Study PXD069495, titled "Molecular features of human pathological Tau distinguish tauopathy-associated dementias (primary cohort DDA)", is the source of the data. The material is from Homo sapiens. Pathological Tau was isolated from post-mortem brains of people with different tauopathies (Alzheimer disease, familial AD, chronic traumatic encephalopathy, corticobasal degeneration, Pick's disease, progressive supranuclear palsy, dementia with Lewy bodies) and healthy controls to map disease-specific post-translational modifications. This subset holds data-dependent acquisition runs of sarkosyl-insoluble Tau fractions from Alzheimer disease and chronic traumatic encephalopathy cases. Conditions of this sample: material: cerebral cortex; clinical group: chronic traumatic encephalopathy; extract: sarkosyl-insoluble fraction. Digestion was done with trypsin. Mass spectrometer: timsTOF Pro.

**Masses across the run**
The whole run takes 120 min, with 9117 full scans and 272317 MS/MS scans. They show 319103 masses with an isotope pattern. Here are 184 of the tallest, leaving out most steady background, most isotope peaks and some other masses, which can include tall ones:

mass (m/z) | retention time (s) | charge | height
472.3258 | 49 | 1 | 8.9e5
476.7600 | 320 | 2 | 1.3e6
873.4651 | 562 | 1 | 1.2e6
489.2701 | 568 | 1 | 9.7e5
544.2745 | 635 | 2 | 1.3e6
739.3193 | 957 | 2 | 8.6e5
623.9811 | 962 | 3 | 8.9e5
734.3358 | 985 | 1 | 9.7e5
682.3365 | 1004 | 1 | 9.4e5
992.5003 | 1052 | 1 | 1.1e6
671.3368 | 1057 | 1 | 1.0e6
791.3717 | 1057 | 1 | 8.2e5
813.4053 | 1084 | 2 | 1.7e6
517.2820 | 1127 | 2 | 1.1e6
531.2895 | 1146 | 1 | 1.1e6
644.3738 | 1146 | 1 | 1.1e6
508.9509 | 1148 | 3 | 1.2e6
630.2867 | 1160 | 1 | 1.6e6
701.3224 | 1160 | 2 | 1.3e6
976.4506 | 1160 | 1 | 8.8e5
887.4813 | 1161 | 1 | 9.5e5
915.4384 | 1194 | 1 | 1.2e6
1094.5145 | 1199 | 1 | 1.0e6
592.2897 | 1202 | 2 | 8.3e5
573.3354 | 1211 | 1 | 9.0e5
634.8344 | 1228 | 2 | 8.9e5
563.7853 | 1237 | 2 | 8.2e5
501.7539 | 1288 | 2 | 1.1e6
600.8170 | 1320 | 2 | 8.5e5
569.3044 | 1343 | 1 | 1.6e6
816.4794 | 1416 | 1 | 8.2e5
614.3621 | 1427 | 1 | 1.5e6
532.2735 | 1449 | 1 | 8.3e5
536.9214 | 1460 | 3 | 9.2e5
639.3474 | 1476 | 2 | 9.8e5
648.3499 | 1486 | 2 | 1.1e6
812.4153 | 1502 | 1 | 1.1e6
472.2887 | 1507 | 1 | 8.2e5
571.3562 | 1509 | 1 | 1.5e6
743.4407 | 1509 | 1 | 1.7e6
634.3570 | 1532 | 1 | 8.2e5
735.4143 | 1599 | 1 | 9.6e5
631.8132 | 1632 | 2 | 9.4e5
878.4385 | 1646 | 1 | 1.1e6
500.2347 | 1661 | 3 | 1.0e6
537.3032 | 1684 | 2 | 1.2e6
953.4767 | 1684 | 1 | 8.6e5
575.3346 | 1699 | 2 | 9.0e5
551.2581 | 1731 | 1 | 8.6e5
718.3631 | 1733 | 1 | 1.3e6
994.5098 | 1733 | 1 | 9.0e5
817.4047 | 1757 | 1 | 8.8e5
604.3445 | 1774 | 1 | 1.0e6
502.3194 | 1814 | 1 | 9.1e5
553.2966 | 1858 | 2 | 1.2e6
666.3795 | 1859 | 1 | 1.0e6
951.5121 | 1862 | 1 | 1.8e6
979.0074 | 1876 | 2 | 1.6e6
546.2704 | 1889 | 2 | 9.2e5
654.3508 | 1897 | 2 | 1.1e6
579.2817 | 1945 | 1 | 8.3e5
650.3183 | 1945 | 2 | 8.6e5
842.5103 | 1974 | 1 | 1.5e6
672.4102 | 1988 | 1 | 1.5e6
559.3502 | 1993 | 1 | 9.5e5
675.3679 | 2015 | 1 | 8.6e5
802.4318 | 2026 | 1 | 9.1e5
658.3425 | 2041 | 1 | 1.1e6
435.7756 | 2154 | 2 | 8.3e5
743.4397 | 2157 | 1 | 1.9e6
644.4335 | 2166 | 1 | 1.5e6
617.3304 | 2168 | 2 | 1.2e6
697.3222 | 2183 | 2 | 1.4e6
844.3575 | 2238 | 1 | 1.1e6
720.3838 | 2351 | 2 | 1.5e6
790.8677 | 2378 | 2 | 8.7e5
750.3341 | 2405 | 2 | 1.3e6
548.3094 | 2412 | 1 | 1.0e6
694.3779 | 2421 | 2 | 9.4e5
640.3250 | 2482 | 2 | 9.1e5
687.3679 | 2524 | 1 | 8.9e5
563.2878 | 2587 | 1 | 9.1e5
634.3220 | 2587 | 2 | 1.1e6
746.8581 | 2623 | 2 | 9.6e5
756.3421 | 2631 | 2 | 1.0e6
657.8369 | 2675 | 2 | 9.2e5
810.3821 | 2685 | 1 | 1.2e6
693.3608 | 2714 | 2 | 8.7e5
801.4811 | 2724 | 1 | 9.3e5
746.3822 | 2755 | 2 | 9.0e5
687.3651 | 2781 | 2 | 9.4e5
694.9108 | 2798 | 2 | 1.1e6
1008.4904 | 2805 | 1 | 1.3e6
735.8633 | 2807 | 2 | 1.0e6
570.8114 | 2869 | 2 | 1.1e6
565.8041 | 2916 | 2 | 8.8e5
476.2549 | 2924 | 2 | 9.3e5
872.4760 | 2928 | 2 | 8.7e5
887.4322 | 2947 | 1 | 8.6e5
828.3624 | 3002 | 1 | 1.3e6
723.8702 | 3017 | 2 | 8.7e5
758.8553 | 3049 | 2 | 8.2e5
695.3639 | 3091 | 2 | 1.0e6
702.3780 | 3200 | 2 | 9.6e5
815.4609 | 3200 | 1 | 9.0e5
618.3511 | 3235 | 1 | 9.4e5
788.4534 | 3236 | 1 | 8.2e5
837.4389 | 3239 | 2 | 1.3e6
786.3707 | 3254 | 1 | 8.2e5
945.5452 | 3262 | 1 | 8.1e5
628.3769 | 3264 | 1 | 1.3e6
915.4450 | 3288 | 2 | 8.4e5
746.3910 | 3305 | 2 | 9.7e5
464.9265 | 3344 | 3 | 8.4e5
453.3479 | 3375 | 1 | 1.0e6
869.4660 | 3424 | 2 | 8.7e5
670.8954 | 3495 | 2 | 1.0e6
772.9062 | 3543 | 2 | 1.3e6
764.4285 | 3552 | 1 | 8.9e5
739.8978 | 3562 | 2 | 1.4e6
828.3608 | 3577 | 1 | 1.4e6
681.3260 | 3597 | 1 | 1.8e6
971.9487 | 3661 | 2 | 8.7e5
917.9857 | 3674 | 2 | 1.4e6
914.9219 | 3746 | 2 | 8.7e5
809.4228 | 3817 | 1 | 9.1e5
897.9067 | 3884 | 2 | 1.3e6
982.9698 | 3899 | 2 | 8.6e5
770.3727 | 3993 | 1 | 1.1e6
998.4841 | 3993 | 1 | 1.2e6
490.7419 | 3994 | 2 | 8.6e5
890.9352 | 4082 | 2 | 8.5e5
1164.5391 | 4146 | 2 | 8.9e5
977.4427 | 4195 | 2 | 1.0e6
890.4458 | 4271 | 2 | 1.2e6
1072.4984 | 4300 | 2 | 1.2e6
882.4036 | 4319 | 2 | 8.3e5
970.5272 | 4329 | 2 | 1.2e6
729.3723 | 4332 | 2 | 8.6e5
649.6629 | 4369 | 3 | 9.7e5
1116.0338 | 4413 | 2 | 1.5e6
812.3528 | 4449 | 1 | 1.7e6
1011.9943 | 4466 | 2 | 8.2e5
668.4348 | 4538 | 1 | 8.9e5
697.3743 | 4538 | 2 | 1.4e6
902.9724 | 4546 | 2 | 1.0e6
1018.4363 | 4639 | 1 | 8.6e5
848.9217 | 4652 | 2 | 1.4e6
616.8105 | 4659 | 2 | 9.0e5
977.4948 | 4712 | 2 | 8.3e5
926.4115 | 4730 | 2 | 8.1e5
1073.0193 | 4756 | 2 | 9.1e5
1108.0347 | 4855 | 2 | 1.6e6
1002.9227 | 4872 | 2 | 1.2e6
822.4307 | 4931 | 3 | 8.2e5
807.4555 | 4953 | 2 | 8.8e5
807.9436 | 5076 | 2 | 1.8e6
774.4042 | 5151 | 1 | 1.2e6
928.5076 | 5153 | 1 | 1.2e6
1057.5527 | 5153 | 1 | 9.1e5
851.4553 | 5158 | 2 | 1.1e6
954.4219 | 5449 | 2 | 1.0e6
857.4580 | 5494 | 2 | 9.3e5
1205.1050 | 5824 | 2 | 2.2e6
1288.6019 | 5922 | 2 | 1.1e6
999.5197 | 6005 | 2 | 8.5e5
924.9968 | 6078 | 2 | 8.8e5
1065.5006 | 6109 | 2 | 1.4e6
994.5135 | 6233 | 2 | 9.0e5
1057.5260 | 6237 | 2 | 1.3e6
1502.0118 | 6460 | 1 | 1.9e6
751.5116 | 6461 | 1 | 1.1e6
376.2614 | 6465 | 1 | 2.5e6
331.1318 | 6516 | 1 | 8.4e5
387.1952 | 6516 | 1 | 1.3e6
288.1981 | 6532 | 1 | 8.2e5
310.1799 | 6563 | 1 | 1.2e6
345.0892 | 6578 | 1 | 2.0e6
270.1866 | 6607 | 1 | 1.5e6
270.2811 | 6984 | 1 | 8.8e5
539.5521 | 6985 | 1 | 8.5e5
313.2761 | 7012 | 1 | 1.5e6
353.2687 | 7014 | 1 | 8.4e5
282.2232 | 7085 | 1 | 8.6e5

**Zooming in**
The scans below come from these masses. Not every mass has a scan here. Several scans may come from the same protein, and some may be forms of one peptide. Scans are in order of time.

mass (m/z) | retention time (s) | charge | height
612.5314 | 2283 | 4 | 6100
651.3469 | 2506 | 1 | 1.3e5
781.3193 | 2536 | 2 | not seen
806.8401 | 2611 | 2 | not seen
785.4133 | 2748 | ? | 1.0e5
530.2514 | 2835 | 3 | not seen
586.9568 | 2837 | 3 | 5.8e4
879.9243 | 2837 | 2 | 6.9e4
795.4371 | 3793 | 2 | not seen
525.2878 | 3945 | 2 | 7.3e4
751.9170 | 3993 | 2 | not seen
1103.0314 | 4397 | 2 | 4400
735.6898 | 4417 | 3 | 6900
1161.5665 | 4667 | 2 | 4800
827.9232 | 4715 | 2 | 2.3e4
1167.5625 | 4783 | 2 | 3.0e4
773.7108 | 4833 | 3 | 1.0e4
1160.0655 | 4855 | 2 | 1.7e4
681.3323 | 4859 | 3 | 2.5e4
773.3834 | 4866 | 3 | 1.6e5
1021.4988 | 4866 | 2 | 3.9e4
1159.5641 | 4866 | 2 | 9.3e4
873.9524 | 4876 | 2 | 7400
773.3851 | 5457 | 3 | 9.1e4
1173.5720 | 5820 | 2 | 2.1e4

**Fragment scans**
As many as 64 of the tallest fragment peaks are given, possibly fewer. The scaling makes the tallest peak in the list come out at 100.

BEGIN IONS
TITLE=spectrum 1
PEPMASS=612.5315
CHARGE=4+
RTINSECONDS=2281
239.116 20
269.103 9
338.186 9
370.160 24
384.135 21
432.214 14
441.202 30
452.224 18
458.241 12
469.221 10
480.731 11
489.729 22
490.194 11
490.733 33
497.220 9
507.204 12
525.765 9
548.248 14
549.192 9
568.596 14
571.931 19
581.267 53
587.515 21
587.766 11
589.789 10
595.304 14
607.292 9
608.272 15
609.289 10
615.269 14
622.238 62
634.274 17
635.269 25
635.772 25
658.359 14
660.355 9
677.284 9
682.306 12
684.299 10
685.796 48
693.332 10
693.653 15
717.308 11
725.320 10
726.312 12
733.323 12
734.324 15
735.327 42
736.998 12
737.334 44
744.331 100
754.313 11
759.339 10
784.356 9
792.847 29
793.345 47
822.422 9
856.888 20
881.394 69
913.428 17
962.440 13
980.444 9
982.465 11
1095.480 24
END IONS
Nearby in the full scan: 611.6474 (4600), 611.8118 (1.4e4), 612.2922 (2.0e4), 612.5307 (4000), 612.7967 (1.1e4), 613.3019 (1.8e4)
Identified fragments:
239.12  b2
338.19  y2
370.16  b3
384.14  int. MHD
432.21  b7^2
441.20  y6^2
452.22  y3
489.73  b8^2
490.19  int. DVTC[Propionamide]
490.73  y7^2
497.22  int. MHDL
507.20  b4
548.25  y8^2
568.60  b14^3
581.27  y4
589.79  b10^2
608.27  precursor-17^4
609.29  y14^3
622.24  b5
635.27  y9^2
635.77  y9^2 M+1
677.28  y10-17^2
685.80  y10^2
693.33  y16^3
717.31  b6-18
725.32  b12-18^2
726.31  y5-18
734.32  b12^2
735.33  b6
737.00  y17^3
744.33  y5
792.85  y12^2
793.35  y12^2 M+1
856.89  y13^2
881.39  y6
913.43  y14^2
962.44  y7-18
980.44  y7
1095.48  y8
Best hit: THMHDLKDVTC[Propionamide]DVHYENYR (prob. 0.99)
From: Septin-5 (SEPTIN5, Q99719)

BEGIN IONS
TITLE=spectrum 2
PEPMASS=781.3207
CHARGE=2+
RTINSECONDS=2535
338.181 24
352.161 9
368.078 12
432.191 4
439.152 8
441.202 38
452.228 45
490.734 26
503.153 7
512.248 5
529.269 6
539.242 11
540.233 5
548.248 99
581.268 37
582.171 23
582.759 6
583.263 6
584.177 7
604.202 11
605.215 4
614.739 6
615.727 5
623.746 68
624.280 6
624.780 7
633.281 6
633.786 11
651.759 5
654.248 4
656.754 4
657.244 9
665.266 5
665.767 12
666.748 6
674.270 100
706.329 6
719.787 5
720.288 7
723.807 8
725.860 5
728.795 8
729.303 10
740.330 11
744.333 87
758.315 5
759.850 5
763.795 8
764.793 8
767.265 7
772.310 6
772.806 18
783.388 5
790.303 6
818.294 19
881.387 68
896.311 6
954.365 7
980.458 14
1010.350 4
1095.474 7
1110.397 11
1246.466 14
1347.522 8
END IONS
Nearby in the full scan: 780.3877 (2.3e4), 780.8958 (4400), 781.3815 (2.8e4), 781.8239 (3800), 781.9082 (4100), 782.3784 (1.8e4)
Against scan 1, this peptide measures about 885.47 Da lighter. Recurring here: that scan's y4, y5, y6, y6^2, y7, y7^2, y8 and y8^2.
Identified fragments:
338.18  y2
352.16  int. DVH
368.08  int. TC[Trioxidation]D
432.19  y6-18^2
441.20  y6^2
452.23  y3
490.73  y7^2
503.15  int. C[Trioxidation]DVH
539.24  y8-18^2
548.25  y8^2
581.27  y4
582.17  b5
614.74  y9-18^2
623.75  y9^2
665.27  y10-18^2
674.27  y10^2
723.81  y11^2
744.33  y5
772.31  precursor-18^2
772.81  precursor-17^2
790.30  a7
818.29  b7
881.39  y6
980.46  y7
1095.47  y8
1110.40  b9
1246.47  y9
1347.52  y10
Best hit: DVTC[Trioxidation]DVHYENYR (prob. 0.90)
From: Septin-5 (SEPTIN5, Q99719)

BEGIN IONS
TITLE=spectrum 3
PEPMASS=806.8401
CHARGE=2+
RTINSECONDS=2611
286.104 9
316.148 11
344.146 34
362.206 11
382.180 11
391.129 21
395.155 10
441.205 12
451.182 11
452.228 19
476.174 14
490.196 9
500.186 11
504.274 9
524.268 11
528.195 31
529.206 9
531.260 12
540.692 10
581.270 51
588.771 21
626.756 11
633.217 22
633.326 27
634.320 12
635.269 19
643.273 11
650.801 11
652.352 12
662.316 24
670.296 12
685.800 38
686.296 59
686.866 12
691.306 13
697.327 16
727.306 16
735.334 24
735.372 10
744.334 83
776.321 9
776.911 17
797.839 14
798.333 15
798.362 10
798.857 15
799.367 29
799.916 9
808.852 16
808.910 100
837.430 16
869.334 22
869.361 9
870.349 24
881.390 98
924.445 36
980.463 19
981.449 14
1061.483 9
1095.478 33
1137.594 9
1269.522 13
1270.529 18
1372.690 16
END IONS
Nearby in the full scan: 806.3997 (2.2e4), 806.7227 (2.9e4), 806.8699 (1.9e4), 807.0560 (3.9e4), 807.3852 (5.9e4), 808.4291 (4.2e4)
Against scan 2, the neutral mass is about 51.04 Da heavier. The peaks in common include that scan's y3, y4, y5, y6, y6^2, y7 and y8. Shifted by that mass: scan 2's b5 to 633.22, b7 to 869.33.
Identified fragments:
316.15  a3
344.15  b3
391.13  int. TC[Propionamide]D
441.21  y6^2
452.23  y3
490.20  int. VTC[Propionamide]D
500.19  b4-18
581.27  y4
626.76  y9-17^2
633.22  b5
635.27  y9^2
685.80  y10^2
686.30  y10^2 M+1
727.31  y5-17
735.33  y11^2
744.33  y5
797.84  precursor-18^2
798.33  precursor-17^2
869.33  b7
881.39  y6
980.46  y7
1095.48  y8
1269.52  y9
1270.53  y9 M+1
Best hit: [Formyl]-DVTC[Propionamide]DVHYENYR (prob. 0.90)
From: Septin-5 (SEPTIN5, Q99719)

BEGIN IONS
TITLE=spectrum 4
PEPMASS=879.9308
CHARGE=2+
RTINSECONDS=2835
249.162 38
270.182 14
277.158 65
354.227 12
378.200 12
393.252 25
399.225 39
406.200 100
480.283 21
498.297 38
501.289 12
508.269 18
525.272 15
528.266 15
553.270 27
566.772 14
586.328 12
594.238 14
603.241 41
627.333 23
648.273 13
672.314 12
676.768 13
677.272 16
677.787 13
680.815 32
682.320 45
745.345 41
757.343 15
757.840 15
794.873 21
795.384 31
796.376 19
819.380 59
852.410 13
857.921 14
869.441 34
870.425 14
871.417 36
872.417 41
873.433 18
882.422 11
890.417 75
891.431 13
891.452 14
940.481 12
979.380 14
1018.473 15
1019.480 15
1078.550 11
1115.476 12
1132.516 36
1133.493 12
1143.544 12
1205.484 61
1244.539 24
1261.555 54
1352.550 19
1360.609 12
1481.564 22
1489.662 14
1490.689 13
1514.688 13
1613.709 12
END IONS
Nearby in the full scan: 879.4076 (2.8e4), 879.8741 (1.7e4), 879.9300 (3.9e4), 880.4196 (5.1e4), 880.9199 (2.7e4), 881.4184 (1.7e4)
Identified fragments:
270.18  b3
393.25  y3
399.23  b4
480.28  b5-18
498.30  b5
508.27  y4
566.77  y9^2
627.33  b6
672.31  y11-17^2
680.82  y11^2
682.32  y5
745.35  y12^2
757.34  b13^2
757.84  b13^2 M+1
794.87  y13^2
819.38  y6
852.41  b8-17
869.44  b8
871.42  precursor-17^2
872.42  y7-18
890.42  y7
940.48  b9
1018.47  y8
1019.48  y8 M+1
1115.48  y9-17
1132.52  y9
1244.54  y10-17
1261.56  y10
1360.61  y11
1489.66  y12
Best hit: GIVEVENQAHC[Propionamide]DFVK (prob. 0.99)
From: Septin-5 (SEPTIN5, Q99719)

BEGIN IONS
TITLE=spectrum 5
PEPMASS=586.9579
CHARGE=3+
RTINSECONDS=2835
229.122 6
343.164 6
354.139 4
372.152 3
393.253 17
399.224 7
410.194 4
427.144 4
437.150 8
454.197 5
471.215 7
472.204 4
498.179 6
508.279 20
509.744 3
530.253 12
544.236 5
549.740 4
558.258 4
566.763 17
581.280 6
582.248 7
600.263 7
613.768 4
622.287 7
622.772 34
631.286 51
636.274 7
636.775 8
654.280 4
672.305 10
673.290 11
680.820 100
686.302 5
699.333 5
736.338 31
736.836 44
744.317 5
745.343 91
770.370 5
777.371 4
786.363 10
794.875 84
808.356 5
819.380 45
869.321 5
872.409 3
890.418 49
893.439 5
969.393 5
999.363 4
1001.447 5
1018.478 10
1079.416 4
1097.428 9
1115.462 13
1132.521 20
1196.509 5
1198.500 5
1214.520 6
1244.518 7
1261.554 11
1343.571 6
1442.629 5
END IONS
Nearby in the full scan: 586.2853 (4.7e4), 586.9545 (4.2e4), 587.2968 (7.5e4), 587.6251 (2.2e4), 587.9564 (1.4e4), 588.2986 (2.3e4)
Same neutral mass as scan 4, in a different charge state and at about the same time. Shared peaks include scan 4's y7, y8, y9, y9^2, y10, y11^2, y12^2 and y13^2.
Identified fragments:
343.16  int. VEN
354.14  int. ENQ-18
372.15  int. ENQ
393.25  y3
399.22  b4
410.19  y6^2
437.15  int. C[Propionamide]DF
472.20  int. EVEN
498.18  int. AHC[Propionamide]D
508.28  y4
509.74  y8^2
530.25  y13^3
558.26  y9-17^2
566.76  y9^2
581.28  precursor-17^3
622.29  y10-18^2
622.77  y10-17^2
631.29  y10^2
672.31  y11-17^2
680.82  y11^2
736.34  y12-18^2
736.84  y12-17^2
745.34  y12^2
786.36  y13-17^2
794.88  y13^2
819.38  y6
872.41  y7-18
890.42  y7
1001.45  y8-17
1018.48  y8
1132.52  y9
1261.55  y10
Best hit: GIVEVENQAHC[Propionamide]DFVK (prob. 0.99)
From: Septin-5 (SEPTIN5, Q99719)

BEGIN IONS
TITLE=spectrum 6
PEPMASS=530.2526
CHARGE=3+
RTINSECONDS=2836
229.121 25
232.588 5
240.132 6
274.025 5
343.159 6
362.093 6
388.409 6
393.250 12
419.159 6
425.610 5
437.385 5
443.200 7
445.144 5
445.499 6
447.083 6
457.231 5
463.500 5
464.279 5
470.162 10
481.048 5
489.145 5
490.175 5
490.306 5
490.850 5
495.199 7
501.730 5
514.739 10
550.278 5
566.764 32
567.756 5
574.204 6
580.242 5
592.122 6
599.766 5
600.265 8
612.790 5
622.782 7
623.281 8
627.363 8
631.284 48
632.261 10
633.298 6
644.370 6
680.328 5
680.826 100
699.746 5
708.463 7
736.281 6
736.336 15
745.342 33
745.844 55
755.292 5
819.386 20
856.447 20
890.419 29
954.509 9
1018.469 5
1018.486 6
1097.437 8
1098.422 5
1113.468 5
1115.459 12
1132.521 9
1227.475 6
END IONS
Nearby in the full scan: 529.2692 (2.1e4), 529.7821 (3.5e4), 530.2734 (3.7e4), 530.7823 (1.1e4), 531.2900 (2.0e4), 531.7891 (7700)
Against scan 4, the neutral mass is about 170.11 Da lighter. Recurring here: scan 4's y3, y6, y7, y8, y9, y9^2, y11^2 and y12^2. Shifted by that mass: that scan's b4 to 229.12 (b2 here), b6 to 457.23 (b4 here).
Identified fragments:
229.12  b2
343.16  int. VEN
393.25  y3
457.23  b4
566.76  y9^2
574.20  int. HC[Propionamide]DF
631.28  y10^2
680.83  y11^2
736.34  y12-18^2
745.34  y12^2
745.84  y12^2 M+1
819.39  y6
890.42  y7
1018.47  y8
1132.52  y9
Best hit: VEVENQAHC[Propionamide]DFVK (prob. 0.99)
From: Septin-5 (SEPTIN5, Q99719)

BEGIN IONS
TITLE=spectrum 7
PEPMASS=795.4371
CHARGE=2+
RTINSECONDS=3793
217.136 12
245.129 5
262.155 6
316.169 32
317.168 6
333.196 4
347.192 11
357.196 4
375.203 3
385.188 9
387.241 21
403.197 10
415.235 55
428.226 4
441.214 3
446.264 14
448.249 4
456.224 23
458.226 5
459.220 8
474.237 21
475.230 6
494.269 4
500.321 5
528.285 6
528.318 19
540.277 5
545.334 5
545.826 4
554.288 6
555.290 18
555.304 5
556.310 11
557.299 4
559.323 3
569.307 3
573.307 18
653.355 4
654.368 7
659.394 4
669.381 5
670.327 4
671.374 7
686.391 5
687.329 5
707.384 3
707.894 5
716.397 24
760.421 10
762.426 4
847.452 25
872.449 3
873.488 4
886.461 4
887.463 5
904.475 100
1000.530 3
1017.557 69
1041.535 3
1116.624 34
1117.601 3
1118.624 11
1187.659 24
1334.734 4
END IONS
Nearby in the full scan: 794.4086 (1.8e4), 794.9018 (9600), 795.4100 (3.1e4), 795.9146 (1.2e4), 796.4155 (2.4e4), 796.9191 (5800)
Identified fragments:
217.14  int. PF-28
245.13  int. PF
316.17  int. APF
347.19  y3
375.20  a4
385.19  b4-18
403.20  b4
415.24  int. PFAV
446.26  y4
456.22  b5-18
474.24  b5
528.32  int. PFAVI
545.33  y5
555.29  b6-18
573.31  b6
686.39  b7
707.38  y14-18^2
707.89  y14-17^2
716.40  y14^2
760.42  y7
847.45  y8
886.46  y9-18
887.46  y9-17
904.48  y9
1000.53  y10-17
1017.56  y10
1116.62  y11
1187.66  y12
1334.73  y13
Best hit: SAPFAVIGSNTVVEAK (prob. 0.99)
From: Septin-5 (SEPTIN5, Q99719)

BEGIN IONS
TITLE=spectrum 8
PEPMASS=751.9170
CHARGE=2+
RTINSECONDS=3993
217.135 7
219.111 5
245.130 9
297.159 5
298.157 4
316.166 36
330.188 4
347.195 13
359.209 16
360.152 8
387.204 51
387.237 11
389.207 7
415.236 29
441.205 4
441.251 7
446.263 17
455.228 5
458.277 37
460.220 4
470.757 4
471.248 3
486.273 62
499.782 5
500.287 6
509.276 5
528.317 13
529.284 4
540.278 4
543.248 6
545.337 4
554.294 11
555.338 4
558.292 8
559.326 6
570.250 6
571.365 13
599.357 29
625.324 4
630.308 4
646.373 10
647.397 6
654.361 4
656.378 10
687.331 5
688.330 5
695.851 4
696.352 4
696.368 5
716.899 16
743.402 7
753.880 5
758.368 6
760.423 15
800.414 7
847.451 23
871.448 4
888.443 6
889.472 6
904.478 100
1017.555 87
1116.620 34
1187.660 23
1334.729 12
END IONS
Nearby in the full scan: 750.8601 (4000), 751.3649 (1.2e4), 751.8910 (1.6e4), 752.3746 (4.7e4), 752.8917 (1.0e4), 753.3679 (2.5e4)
Compared with scan 7, the neutral mass is about 87.04 Da lighter. Shared peaks include that scan's y5, y7, y8, y9, y10, y11, y12 and y13. Moved by the same mass: scan 7's b4 to 316.17 (b3 here), b5 to 387.20 (b4 here), b6 to 486.27 (b5 here), b7 to 599.36 (b6 here).
Identified fragments:
217.14  int. PF-28
219.11  int. FA
245.13  int. PF
298.16  b3-18
316.17  b3
347.20  y3
359.21  a4
360.15  int. GSNT
387.20  b4
415.24  int. PFAV
446.26  y4
458.28  a5
486.27  b5
509.28  y10^2
528.32  int. PFAVI
545.34  y5
571.37  a6
599.36  b6
646.37  y6
656.38  b7
743.40  b8
760.42  y7
847.45  y8
904.48  y9
1017.56  y10
1116.62  y11
1187.66  y12
1334.73  y13
Best hit: APFAVIGSNTVVEAK (prob. 0.99)
From: Septin-5 (SEPTIN5, Q99719)

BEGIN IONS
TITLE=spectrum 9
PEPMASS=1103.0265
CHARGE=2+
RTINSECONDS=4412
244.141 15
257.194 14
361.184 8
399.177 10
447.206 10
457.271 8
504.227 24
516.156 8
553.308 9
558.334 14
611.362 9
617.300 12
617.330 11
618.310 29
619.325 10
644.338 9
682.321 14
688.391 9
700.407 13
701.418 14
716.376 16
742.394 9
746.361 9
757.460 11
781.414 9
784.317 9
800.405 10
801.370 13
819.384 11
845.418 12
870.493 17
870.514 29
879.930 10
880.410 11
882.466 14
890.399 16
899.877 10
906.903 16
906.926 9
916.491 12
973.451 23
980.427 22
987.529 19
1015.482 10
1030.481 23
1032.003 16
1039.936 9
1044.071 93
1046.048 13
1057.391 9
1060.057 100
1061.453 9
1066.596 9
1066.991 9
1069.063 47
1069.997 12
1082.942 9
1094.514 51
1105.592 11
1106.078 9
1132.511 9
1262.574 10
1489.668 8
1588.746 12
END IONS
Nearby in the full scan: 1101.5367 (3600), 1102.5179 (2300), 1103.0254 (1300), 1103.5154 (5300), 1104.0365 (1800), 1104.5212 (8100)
Compared with scan 5, this peptide measures about 446.19 Da heavier. Shared peaks include that scan's y6 and y9. Shifted by that mass: scan 5's b4 to 845.42 (b7 here).
Identified fragments:
447.21  b3
504.23  b4
553.31  int. PWGIV
617.30  b5
682.32  y5
716.38  b6
801.37  y6-18
819.38  y6
845.42  b7
879.93  y15^2
906.90  b15^2
980.43  b16^2
1094.51  precursor-17^2
1132.51  y9
1489.67  y12
1588.75  y13
Best hit: YPWGIVEVENQAHC[Propionamide]DFVK (prob. 0.99)
From: Septin-5 (SEPTIN5, Q99719)

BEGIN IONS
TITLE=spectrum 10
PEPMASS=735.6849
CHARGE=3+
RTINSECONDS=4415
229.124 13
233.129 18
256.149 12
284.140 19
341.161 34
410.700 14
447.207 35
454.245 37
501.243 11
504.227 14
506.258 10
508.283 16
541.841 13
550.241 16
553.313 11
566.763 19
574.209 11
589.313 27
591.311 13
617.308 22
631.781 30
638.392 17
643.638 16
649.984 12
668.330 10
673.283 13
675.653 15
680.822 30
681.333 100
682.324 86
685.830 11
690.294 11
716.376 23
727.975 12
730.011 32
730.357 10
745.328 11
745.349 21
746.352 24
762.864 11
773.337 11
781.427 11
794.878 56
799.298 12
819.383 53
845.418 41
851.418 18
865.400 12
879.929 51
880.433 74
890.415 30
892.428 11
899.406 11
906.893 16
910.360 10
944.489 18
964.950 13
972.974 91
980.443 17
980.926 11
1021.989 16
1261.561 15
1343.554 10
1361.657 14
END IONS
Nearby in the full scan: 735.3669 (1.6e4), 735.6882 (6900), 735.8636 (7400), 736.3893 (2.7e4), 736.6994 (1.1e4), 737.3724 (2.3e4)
The same neutral mass as scan 9, in a different charge state and at about the same time. Shared peaks include scan 9's b5, b6, b7, b15^2, b16^2, y5, y6 and y15^2.
Identified fragments:
233.13  a2
284.14  int. PW
341.16  int. PWG
447.21  b3
454.25  int. PWGI
504.23  b4
508.28  y4
553.31  int. PWGIV
566.76  y9^2
574.21  int. HC[Propionamide]DF
589.31  a5
617.31  b5
680.82  y11^2
681.33  y17^3
682.32  y5
716.38  b6
730.01  precursor-17^3
745.35  y12^2
794.88  y13^2
819.38  y6
845.42  b7
851.42  y14^2
879.93  y15^2
880.43  y15^2 M+1
890.42  y7
906.89  b15^2
944.49  b8
972.97  y16^2
980.44  b16^2
1261.56  y10
Best hit: YPWGIVEVENQAHC[Propionamide]DFVK (prob. 0.95)
From: Septin-5 (SEPTIN5, Q99719)

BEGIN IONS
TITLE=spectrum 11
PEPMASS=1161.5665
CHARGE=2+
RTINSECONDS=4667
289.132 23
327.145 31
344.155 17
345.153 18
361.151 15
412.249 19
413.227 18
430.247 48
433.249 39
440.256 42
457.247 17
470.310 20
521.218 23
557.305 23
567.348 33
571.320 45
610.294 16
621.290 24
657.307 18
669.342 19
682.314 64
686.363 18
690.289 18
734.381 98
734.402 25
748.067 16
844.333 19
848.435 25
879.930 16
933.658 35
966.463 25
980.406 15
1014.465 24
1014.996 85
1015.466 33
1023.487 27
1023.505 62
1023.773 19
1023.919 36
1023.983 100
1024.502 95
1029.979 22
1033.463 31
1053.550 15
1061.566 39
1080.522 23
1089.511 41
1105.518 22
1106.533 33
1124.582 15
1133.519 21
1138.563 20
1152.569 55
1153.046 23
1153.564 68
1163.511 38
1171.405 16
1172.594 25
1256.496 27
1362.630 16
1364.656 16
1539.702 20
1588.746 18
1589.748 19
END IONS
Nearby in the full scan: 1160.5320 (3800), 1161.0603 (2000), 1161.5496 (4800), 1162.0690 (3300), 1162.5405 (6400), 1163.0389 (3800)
Identified fragments: none made
Best hit: none found

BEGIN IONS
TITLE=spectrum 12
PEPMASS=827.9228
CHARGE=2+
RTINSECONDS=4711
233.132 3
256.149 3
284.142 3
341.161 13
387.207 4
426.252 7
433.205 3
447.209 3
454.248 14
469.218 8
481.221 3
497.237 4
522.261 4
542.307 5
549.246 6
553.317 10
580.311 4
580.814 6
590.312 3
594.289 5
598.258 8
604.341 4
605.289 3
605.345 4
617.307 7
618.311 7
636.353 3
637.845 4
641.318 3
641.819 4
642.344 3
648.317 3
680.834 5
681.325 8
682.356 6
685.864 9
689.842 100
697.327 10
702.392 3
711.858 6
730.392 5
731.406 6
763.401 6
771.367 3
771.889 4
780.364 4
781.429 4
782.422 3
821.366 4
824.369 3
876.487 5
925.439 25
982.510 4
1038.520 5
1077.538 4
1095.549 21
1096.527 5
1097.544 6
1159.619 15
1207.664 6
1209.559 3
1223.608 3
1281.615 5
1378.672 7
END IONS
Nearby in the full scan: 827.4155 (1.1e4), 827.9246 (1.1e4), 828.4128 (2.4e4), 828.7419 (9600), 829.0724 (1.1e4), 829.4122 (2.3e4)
Identified fragments:
341.16  int. PWG
454.25  int. PWGI
469.22  y4
553.32  int. PWGIV
598.26  y5
617.31  b5
641.32  y11^2
641.82  y11^2 M+1
680.83  y12-18^2
681.33  y12-17^2
682.36  int. PWGIVE
689.84  y12^2
697.33  y6
702.39  a6
730.39  b6
771.37  y13^2
925.44  y8
1038.52  y9
1077.54  y10-18
1095.55  y10
1281.62  y11
1378.67  y12
Best hit: LYPWGIVEVENQAH (prob. 0.99)
From: Septin-5 (SEPTIN5, Q99719)

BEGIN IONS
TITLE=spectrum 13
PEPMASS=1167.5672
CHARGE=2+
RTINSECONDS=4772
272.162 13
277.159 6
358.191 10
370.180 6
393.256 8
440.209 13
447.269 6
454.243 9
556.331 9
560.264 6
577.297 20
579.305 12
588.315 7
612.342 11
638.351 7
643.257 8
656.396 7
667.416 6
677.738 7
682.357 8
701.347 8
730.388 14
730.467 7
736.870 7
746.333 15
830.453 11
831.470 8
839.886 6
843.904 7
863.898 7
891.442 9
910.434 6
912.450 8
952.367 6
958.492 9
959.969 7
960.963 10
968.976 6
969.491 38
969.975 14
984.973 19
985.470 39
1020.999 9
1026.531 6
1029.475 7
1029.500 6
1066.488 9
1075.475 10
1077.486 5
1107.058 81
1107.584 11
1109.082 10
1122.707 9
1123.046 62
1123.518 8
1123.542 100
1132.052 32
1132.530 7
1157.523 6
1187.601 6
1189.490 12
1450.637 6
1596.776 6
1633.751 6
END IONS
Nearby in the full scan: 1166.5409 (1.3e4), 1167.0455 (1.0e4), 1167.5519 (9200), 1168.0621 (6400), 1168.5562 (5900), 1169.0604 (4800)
Identified fragments: none made
Best hit: none found

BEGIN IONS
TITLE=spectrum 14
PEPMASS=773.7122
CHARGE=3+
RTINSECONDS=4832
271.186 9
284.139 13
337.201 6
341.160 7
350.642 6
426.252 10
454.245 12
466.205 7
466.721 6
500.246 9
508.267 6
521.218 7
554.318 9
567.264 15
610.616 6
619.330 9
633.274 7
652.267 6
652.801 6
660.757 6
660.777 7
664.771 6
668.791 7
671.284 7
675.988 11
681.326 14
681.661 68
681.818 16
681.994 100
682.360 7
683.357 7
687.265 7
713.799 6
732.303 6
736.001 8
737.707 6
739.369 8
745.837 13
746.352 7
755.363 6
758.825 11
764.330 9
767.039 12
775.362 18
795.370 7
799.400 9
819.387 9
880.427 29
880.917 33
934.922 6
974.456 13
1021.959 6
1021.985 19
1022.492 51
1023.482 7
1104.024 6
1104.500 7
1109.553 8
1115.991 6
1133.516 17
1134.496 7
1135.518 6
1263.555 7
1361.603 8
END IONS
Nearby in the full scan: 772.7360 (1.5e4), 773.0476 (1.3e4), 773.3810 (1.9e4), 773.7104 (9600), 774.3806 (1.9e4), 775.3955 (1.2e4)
Against scan 12, the neutral mass is about 664.28 Da heavier. Shifted by that mass, divided by the ion's charge: that scan's y4 to 1133.52 (y9 here), y6 to 1361.60 (y11 here), y12^2 to 1021.99 (y17^2 here).
Identified fragments:
508.27  y4
567.26  y9^2
681.33  y11^2
681.66  y17^3
681.99  y17^3 M+1
745.84  y12^2
795.37  y13^2
819.39  y6
880.43  y15^2
1021.99  y17^2
1133.52  y9
1361.60  y11
Best hit: LYPWGIVEVEN[Deamidated]QAHC[Propionamide]DFVK (prob. 0.65) or LYPWGIVEVENQ[Deamidated]AHC[Propionamide]DFVK (prob. 0.20)
From: Septin-5 (SEPTIN5, Q99719)

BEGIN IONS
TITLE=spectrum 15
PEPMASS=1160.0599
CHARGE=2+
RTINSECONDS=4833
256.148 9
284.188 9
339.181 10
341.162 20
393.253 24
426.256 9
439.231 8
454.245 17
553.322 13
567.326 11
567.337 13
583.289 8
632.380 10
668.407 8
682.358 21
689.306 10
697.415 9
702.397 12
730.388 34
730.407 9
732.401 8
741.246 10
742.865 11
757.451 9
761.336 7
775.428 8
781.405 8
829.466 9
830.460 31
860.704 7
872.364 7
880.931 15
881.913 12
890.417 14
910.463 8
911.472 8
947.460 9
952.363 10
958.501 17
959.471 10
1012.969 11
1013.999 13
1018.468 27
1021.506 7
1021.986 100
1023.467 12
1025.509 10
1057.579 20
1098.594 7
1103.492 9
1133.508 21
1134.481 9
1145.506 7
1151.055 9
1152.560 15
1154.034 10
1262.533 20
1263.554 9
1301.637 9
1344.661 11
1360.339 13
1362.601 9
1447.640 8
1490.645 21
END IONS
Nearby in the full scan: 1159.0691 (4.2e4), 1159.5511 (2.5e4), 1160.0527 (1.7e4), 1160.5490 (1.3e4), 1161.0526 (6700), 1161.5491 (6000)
Compared with scan 5, this peptide measures about 560.25 Da heavier. The peaks in common include scan 5's y3, y7 and y8.
Identified fragments:
341.16  int. PWG
393.25  y3
454.25  int. PWGI
682.36  int. PWGIVE
702.40  a6
730.39  b6
829.47  b7
890.42  y7
958.50  b8
1012.97  y17-18^2
1018.47  y8
1021.99  y17^2
1057.58  b9
1133.51  y9
1151.06  precursor-18^2
1262.53  y10
1301.64  b11
1490.65  y12
Best hit: LYPWGIVEVEN[Deamidated]QAHC[Propionamide]DFVK (prob. 0.98)
From: Septin-5 (SEPTIN5, Q99719)

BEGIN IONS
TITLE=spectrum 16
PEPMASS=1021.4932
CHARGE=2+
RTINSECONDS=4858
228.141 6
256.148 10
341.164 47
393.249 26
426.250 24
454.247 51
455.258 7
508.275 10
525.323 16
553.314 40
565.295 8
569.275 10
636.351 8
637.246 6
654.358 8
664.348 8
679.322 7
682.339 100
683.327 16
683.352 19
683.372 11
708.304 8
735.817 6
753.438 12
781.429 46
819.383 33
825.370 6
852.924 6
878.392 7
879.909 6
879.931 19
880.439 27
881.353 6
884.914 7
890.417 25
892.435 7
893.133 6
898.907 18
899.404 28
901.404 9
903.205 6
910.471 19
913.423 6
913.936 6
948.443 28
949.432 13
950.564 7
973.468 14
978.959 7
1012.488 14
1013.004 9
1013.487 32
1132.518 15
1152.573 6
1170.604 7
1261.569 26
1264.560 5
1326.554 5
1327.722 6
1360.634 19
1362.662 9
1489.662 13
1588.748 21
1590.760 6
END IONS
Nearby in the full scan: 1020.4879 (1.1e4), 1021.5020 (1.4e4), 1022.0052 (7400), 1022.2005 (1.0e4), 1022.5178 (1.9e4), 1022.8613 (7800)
Compared with scan 10, the neutral mass is about 163.06 Da lighter. The peaks in common include that scan's y4, y6, y7, y10 and y15^2. Shifted by that mass, divided by the ion's charge: that scan's b4 to 341.16 (b3 here), b5 to 454.25 (b4 here), b6 to 553.31 (b5 here), b8 to 781.43 (b7 here), b15^2 to 825.37 (b14^2 here).
Identified fragments:
256.15  a2
341.16  b3
393.25  y3
426.25  a4
454.25  b4
508.28  y4
525.32  a5
553.31  b5
664.35  b6-18
781.43  b7
819.38  y6
825.37  b14^2
879.93  y15^2
880.44  y15^2 M+1
890.42  y7
898.91  b15^2
899.40  b15^2 M+1
910.47  b8
948.44  b16^2
1012.49  precursor-18^2
1132.52  y9
1152.57  b10
1261.57  y10
1360.63  y11
1489.66  y12
1588.75  y13
Best hit: PWGIVEVENQAHC[Propionamide]DFVK (prob. 0.99)
From: Septin-5 (SEPTIN5, Q99719)

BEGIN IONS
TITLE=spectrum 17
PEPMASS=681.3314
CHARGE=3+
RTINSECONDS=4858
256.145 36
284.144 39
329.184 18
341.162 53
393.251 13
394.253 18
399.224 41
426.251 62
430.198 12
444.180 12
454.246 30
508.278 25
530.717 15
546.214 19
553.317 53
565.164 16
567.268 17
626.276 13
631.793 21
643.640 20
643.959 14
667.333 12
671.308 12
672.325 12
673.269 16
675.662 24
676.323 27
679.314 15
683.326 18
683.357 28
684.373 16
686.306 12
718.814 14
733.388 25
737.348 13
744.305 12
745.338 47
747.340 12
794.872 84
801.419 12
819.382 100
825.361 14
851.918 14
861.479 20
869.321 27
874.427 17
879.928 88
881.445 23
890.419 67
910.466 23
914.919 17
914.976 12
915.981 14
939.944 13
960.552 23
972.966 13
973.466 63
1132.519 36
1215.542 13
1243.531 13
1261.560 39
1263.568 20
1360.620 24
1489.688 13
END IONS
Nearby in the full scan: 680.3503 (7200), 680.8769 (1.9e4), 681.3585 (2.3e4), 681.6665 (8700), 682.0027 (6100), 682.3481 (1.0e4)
The same neutral mass as scan 16, in a different charge state and at about the same time. Recurring here: that scan's y4, y6, y7, y9, y10, y11, y12 and y15^2.
Identified fragments:
256.15  a2
284.14  b2
341.16  b3
393.25  y3
399.22  int. GIVE
426.25  a4
454.25  b4
508.28  y4
553.32  b5
672.33  b12-17^2
675.66  precursor-17^3
745.34  y12^2
794.87  y13^2
819.38  y6
825.36  b14^2
879.93  y15^2
890.42  y7
910.47  b8
939.94  b16-17^2
972.97  y16^2
1132.52  y9
1243.53  y10-18
1261.56  y10
1360.62  y11
1489.69  y12
Best hit: PWGIVEVENQAHC[Propionamide]DFVK (prob. 0.99)
From: Septin-5 (SEPTIN5, Q99719)

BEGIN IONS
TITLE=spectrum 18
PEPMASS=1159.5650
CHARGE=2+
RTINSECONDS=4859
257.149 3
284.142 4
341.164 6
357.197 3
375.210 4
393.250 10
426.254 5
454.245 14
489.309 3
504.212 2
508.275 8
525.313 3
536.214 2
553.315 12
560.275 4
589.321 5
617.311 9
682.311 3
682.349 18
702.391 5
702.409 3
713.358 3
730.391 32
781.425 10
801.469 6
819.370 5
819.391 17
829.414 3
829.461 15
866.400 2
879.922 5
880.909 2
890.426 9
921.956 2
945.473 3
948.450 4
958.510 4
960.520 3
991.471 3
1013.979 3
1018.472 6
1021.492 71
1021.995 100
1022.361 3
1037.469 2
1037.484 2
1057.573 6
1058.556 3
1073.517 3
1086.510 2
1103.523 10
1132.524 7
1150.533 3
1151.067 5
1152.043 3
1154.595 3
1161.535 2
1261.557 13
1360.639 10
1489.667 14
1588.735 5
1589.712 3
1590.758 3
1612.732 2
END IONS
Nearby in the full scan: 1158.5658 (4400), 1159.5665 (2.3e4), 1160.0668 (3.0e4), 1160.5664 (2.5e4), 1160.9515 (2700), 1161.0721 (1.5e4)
Compared with scan 15, the neutral mass is about 0.99 Da lighter. The peaks in common include scan 15's b6, b7, b8, b9, y3, y7 and y8. Moved by the same mass, divided by the ion's charge: that scan's y9 to 1132.52, y10 to 1261.56, y12 to 1489.67, y17^2 to 1021.49.
Identified fragments:
393.25  y3
454.25  int. PWGI
508.28  y4
536.21  int. C[Propionamide]DFV
553.32  int. PWGIV
617.31  b5
682.31  y5
702.39  a6
730.39  b6
801.47  a7
819.39  y6
829.46  b7
879.92  y15^2
890.43  y7
958.51  b8
1018.47  y8
1021.49  y17^2
1022.00  y17^2 M+1
1057.57  b9
1086.51  b18^2
1132.52  y9
1151.07  precursor-17^2
1261.56  y10
1360.64  y11
1489.67  y12
1588.74  y13
Best hit: LYPWGIVEVENQAHC[Propionamide]DFVK (prob. 0.99)
From: Septin-5 (SEPTIN5, Q99719)

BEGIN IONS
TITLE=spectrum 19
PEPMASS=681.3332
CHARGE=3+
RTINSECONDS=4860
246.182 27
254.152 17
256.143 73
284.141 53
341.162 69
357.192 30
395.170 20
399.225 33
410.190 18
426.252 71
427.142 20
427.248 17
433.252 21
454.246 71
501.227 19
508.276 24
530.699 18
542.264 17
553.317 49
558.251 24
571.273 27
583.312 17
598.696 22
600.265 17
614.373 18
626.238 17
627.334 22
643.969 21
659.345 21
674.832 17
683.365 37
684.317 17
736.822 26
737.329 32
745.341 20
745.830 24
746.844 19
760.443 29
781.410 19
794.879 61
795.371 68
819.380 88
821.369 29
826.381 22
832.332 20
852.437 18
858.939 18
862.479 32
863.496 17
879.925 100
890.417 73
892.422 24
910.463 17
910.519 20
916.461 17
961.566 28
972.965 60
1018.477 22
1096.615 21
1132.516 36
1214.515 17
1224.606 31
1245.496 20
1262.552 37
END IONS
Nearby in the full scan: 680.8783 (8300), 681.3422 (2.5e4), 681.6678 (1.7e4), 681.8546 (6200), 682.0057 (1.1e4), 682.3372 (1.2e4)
Same precursor as scan 17 and at about the same time. Recurring here: that scan's y4, y6, y7, y9, y12^2, y13^2, y15^2 and y16^2.
Identified fragments:
246.18  y2
256.14  a2
284.14  b2
341.16  b3
357.19  int. WGI
399.23  int. GIVE
410.19  y6^2
426.25  a4
454.25  b4
501.23  y8-17^2
508.28  y4
553.32  b5
558.25  y9-17^2
736.82  y12-17^2
737.33  y12-17^2 M+1
745.34  y12^2
781.41  b7
794.88  y13^2
819.38  y6
879.93  y15^2
890.42  y7
910.46  b8
972.97  y16^2
1018.48  y8
1132.52  y9
Best hit: PWGIVEVENQAHC[Propionamide]DFVK (prob. 0.99)
From: Septin-5 (SEPTIN5, Q99719)

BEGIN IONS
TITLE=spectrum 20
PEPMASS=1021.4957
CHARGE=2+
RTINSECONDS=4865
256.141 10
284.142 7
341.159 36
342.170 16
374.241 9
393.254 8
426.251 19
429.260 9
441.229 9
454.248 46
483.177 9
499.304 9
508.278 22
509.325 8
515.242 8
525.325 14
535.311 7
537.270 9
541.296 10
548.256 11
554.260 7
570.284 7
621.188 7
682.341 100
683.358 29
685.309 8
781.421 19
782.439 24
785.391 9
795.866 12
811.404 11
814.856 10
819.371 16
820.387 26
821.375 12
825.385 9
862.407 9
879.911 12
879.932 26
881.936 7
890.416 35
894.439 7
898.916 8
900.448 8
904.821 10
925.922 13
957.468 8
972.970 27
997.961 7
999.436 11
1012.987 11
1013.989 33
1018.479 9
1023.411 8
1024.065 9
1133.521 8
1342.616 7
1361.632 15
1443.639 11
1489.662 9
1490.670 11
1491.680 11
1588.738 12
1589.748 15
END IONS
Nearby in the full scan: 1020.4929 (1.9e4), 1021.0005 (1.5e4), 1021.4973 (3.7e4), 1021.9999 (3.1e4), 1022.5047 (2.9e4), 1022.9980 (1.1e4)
Same neutral mass as scan 19, in a different charge state and at about the same time. Recurring here: scan 19's b4, b7, y4, y6, y7, y8, y15^2 and y16^2.
Identified fragments:
256.14  a2
284.14  b2
341.16  b3
393.25  y3
426.25  a4
454.25  b4
508.28  y4
535.31  b5-18
781.42  b7
819.37  y6
825.39  b14^2
879.93  y15^2
890.42  y7
898.92  b15^2
972.97  y16^2
1012.99  precursor-17^2
1018.48  y8
1342.62  y11-18
1489.66  y12
1490.67  y12 M+1
1491.68  y12 M+2
1588.74  y13
1589.75  y13 M+1
Best hit: PWGIVEVENQAHC[Propionamide]DFVK (prob. 0.99)
From: Septin-5 (SEPTIN5, Q99719)

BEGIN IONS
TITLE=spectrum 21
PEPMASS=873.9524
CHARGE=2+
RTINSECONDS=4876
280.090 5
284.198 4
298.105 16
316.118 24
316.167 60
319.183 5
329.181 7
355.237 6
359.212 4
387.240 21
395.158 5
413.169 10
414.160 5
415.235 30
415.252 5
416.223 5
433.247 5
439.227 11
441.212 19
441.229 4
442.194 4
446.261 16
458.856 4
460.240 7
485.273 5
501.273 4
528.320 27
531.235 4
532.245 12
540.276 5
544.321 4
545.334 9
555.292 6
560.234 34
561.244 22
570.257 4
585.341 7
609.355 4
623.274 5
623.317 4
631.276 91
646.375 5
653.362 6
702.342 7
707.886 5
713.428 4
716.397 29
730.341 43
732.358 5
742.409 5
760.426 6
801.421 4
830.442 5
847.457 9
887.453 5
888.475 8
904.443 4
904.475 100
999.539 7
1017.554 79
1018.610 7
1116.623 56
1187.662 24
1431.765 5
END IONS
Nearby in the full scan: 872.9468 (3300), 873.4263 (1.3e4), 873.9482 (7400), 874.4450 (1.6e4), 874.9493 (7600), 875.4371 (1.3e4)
Relative to scan 7, the neutral mass is about 157.03 Da heavier. The peaks in common include that scan's y5, y7, y8, y9, y10, y11, y12 and y14^2. Moved by the same mass: scan 7's b4 to 560.23 (b5 here), b5 to 631.28 (b6 here), b6 to 730.34 (b7 here).
Identified fragments:
284.20  int. AVI
298.11  b3-18
316.12  b3
316.17  int. APF
329.18  y3-18
395.16  b4-18
413.17  b4
415.24  int. PFAV
446.26  y4
528.32  int. PFAVI
532.25  a5
545.33  y5
560.23  b5
585.34  y12-18^2
631.28  b6
646.38  y6
702.34  a7
707.89  y14-17^2
716.40  y14^2
730.34  b7
742.41  y7-18
760.43  y7
830.44  y8-17
847.46  y8
887.45  y9-17
904.48  y9
999.54  y10-18
1017.55  y10
1116.62  y11
1187.66  y12
1431.77  y14
Best hit: [Formyl]-ESAPFAVIGSNTVVEAK (prob. 0.90)
From: Septin-5 (SEPTIN5, Q99719)

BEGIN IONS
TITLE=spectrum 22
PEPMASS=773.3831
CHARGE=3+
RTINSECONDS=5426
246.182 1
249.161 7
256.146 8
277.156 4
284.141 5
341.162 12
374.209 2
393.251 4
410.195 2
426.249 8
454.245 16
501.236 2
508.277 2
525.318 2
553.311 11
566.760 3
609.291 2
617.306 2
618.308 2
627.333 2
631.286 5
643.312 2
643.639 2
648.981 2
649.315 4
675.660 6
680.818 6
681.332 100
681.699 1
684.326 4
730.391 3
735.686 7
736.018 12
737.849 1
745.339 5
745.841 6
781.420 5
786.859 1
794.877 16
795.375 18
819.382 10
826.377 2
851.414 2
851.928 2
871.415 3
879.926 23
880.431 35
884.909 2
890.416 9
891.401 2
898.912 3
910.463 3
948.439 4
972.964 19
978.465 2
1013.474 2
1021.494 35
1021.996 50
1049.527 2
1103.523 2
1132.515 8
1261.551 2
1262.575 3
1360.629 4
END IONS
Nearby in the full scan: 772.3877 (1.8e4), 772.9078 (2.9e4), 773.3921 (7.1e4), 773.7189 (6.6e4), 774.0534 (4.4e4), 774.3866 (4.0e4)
The same neutral mass as scan 18, in a different charge state, but 9 min later. Recurring here: scan 18's y4, y6, y7, y9, y10, y11, y15^2 and y17^2.
Identified fragments:
246.18  y2
249.16  a2
277.16  b2
341.16  int. PWG
374.21  b3
393.25  y3
410.20  y6^2
454.25  int. PWGI
501.24  y8-17^2
508.28  y4
553.31  int. PWGIV
566.76  y9^2
617.31  b5
631.29  y10^2
648.98  y16^3
680.82  y11^2
681.33  y17^3
730.39  b6
735.69  y18^3
736.02  y18^3 M+1
745.34  y12^2
745.84  y12^2 M+1
794.88  y13^2
795.38  y13^2 M+1
819.38  y6
851.41  y14^2
871.42  y15-17^2
879.93  y15^2
880.43  y15^2 M+1
890.42  y7
972.96  y16^2
1021.49  y17^2
1022.00  y17^2 M+1
1132.52  y9
1261.55  y10
1360.63  y11
Best hit: LYPWGIVEVENQAHC[Propionamide]DFVK (prob. 0.99)
From: Septin-5 (SEPTIN5, Q99719)

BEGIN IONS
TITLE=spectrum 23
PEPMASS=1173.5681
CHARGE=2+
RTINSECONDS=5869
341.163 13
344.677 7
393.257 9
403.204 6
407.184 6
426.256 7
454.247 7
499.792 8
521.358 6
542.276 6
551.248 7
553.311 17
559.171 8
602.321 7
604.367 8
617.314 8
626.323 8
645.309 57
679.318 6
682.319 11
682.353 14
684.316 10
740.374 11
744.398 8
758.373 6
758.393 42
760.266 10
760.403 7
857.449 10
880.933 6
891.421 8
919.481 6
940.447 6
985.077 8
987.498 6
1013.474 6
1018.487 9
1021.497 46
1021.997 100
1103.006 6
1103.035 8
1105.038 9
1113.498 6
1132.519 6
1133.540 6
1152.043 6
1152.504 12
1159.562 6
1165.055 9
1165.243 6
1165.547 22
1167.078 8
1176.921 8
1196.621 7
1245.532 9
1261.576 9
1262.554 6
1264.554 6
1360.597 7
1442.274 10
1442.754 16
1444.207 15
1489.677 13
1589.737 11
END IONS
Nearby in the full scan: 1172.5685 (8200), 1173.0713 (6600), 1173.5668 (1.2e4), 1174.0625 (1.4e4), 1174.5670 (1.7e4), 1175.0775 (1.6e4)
Relative to scan 22, this peptide measures about 27.99 Da heavier. Shared peaks include that scan's y3, y9, y10 and y17^2. Shifted by that mass: scan 22's b5 to 645.31, b6 to 758.39.
Identified fragments:
341.16  int. PWG
393.26  y3
454.25  int. PWGI
617.31  a5
645.31  b5
682.32  y5
740.37  b6-18
758.39  b6
857.45  b7
1018.49  y8
1021.50  y17^2
1022.00  y17^2 M+1
1103.04  y18^2
1132.52  y9
1165.06  precursor-17^2
1165.55  precursor-17^2 M+1
1196.62  b10-18
1261.58  y10
1489.68  y12
Best hit: [Formyl]-LYPWGIVEVENQAHC[Propionamide]DFVK (prob. 0.90)
From: Septin-5 (SEPTIN5, Q99719)

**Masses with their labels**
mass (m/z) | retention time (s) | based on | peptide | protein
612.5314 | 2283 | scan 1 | THMHDLKDVTC[Propionamide]DVHYENYR | SEPTIN5
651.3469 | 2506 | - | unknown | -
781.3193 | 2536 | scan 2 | DVTC[Trioxidation]DVHYENYR | SEPTIN5
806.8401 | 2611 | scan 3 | [Formyl]-DVTC[Propionamide]DVHYENYR | SEPTIN5
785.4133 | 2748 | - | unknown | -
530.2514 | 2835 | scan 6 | VEVENQAHC[Propionamide]DFVK | SEPTIN5
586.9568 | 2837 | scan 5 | GIVEVENQAHC[Propionamide]DFVK | SEPTIN5
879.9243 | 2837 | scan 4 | GIVEVENQAHC[Propionamide]DFVK | SEPTIN5
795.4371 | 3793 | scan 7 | SAPFAVIGSNTVVEAK | SEPTIN5
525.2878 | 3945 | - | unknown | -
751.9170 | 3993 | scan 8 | APFAVIGSNTVVEAK | SEPTIN5
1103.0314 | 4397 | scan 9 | YPWGIVEVENQAHC[Propionamide]DFVK | SEPTIN5
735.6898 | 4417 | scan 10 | YPWGIVEVENQAHC[Propionamide]DFVK | SEPTIN5
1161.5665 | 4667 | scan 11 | unknown | -
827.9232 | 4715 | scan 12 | LYPWGIVEVENQAH | SEPTIN5
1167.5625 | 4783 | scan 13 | unknown | -
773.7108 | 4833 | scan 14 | LYPWGIVEVEN[Deamidated]QAHC[Propionamide]DFVK (site uncertain) | SEPTIN5
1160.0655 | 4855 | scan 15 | LYPWGIVEVEN[Deamidated]QAHC[Propionamide]DFVK | SEPTIN5
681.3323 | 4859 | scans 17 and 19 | PWGIVEVENQAHC[Propionamide]DFVK | SEPTIN5
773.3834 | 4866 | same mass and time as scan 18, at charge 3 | LYPWGIVEVENQAHC[Propionamide]DFVK | SEPTIN5
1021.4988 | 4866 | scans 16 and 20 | PWGIVEVENQAHC[Propionamide]DFVK | SEPTIN5
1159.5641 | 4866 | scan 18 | LYPWGIVEVENQAHC[Propionamide]DFVK | SEPTIN5
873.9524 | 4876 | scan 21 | [Formyl]-ESAPFAVIGSNTVVEAK | SEPTIN5
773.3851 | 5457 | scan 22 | LYPWGIVEVENQAHC[Propionamide]DFVK | SEPTIN5
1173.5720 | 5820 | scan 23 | [Formyl]-LYPWGIVEVENQAHC[Propionamide]DFVK | SEPTIN5

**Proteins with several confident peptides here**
- Scans 1, 2, 3, 4, 5, 6, 7, 8, 9, 10, 12, 14, 15, 16, 17, 18, 19, 20, 21, 22 and 23: 11 peptides of Septin-5 (SEPTIN5, Q99719). These scans cover residues 240-256, 264-282 and 290-308 of its 369 residues.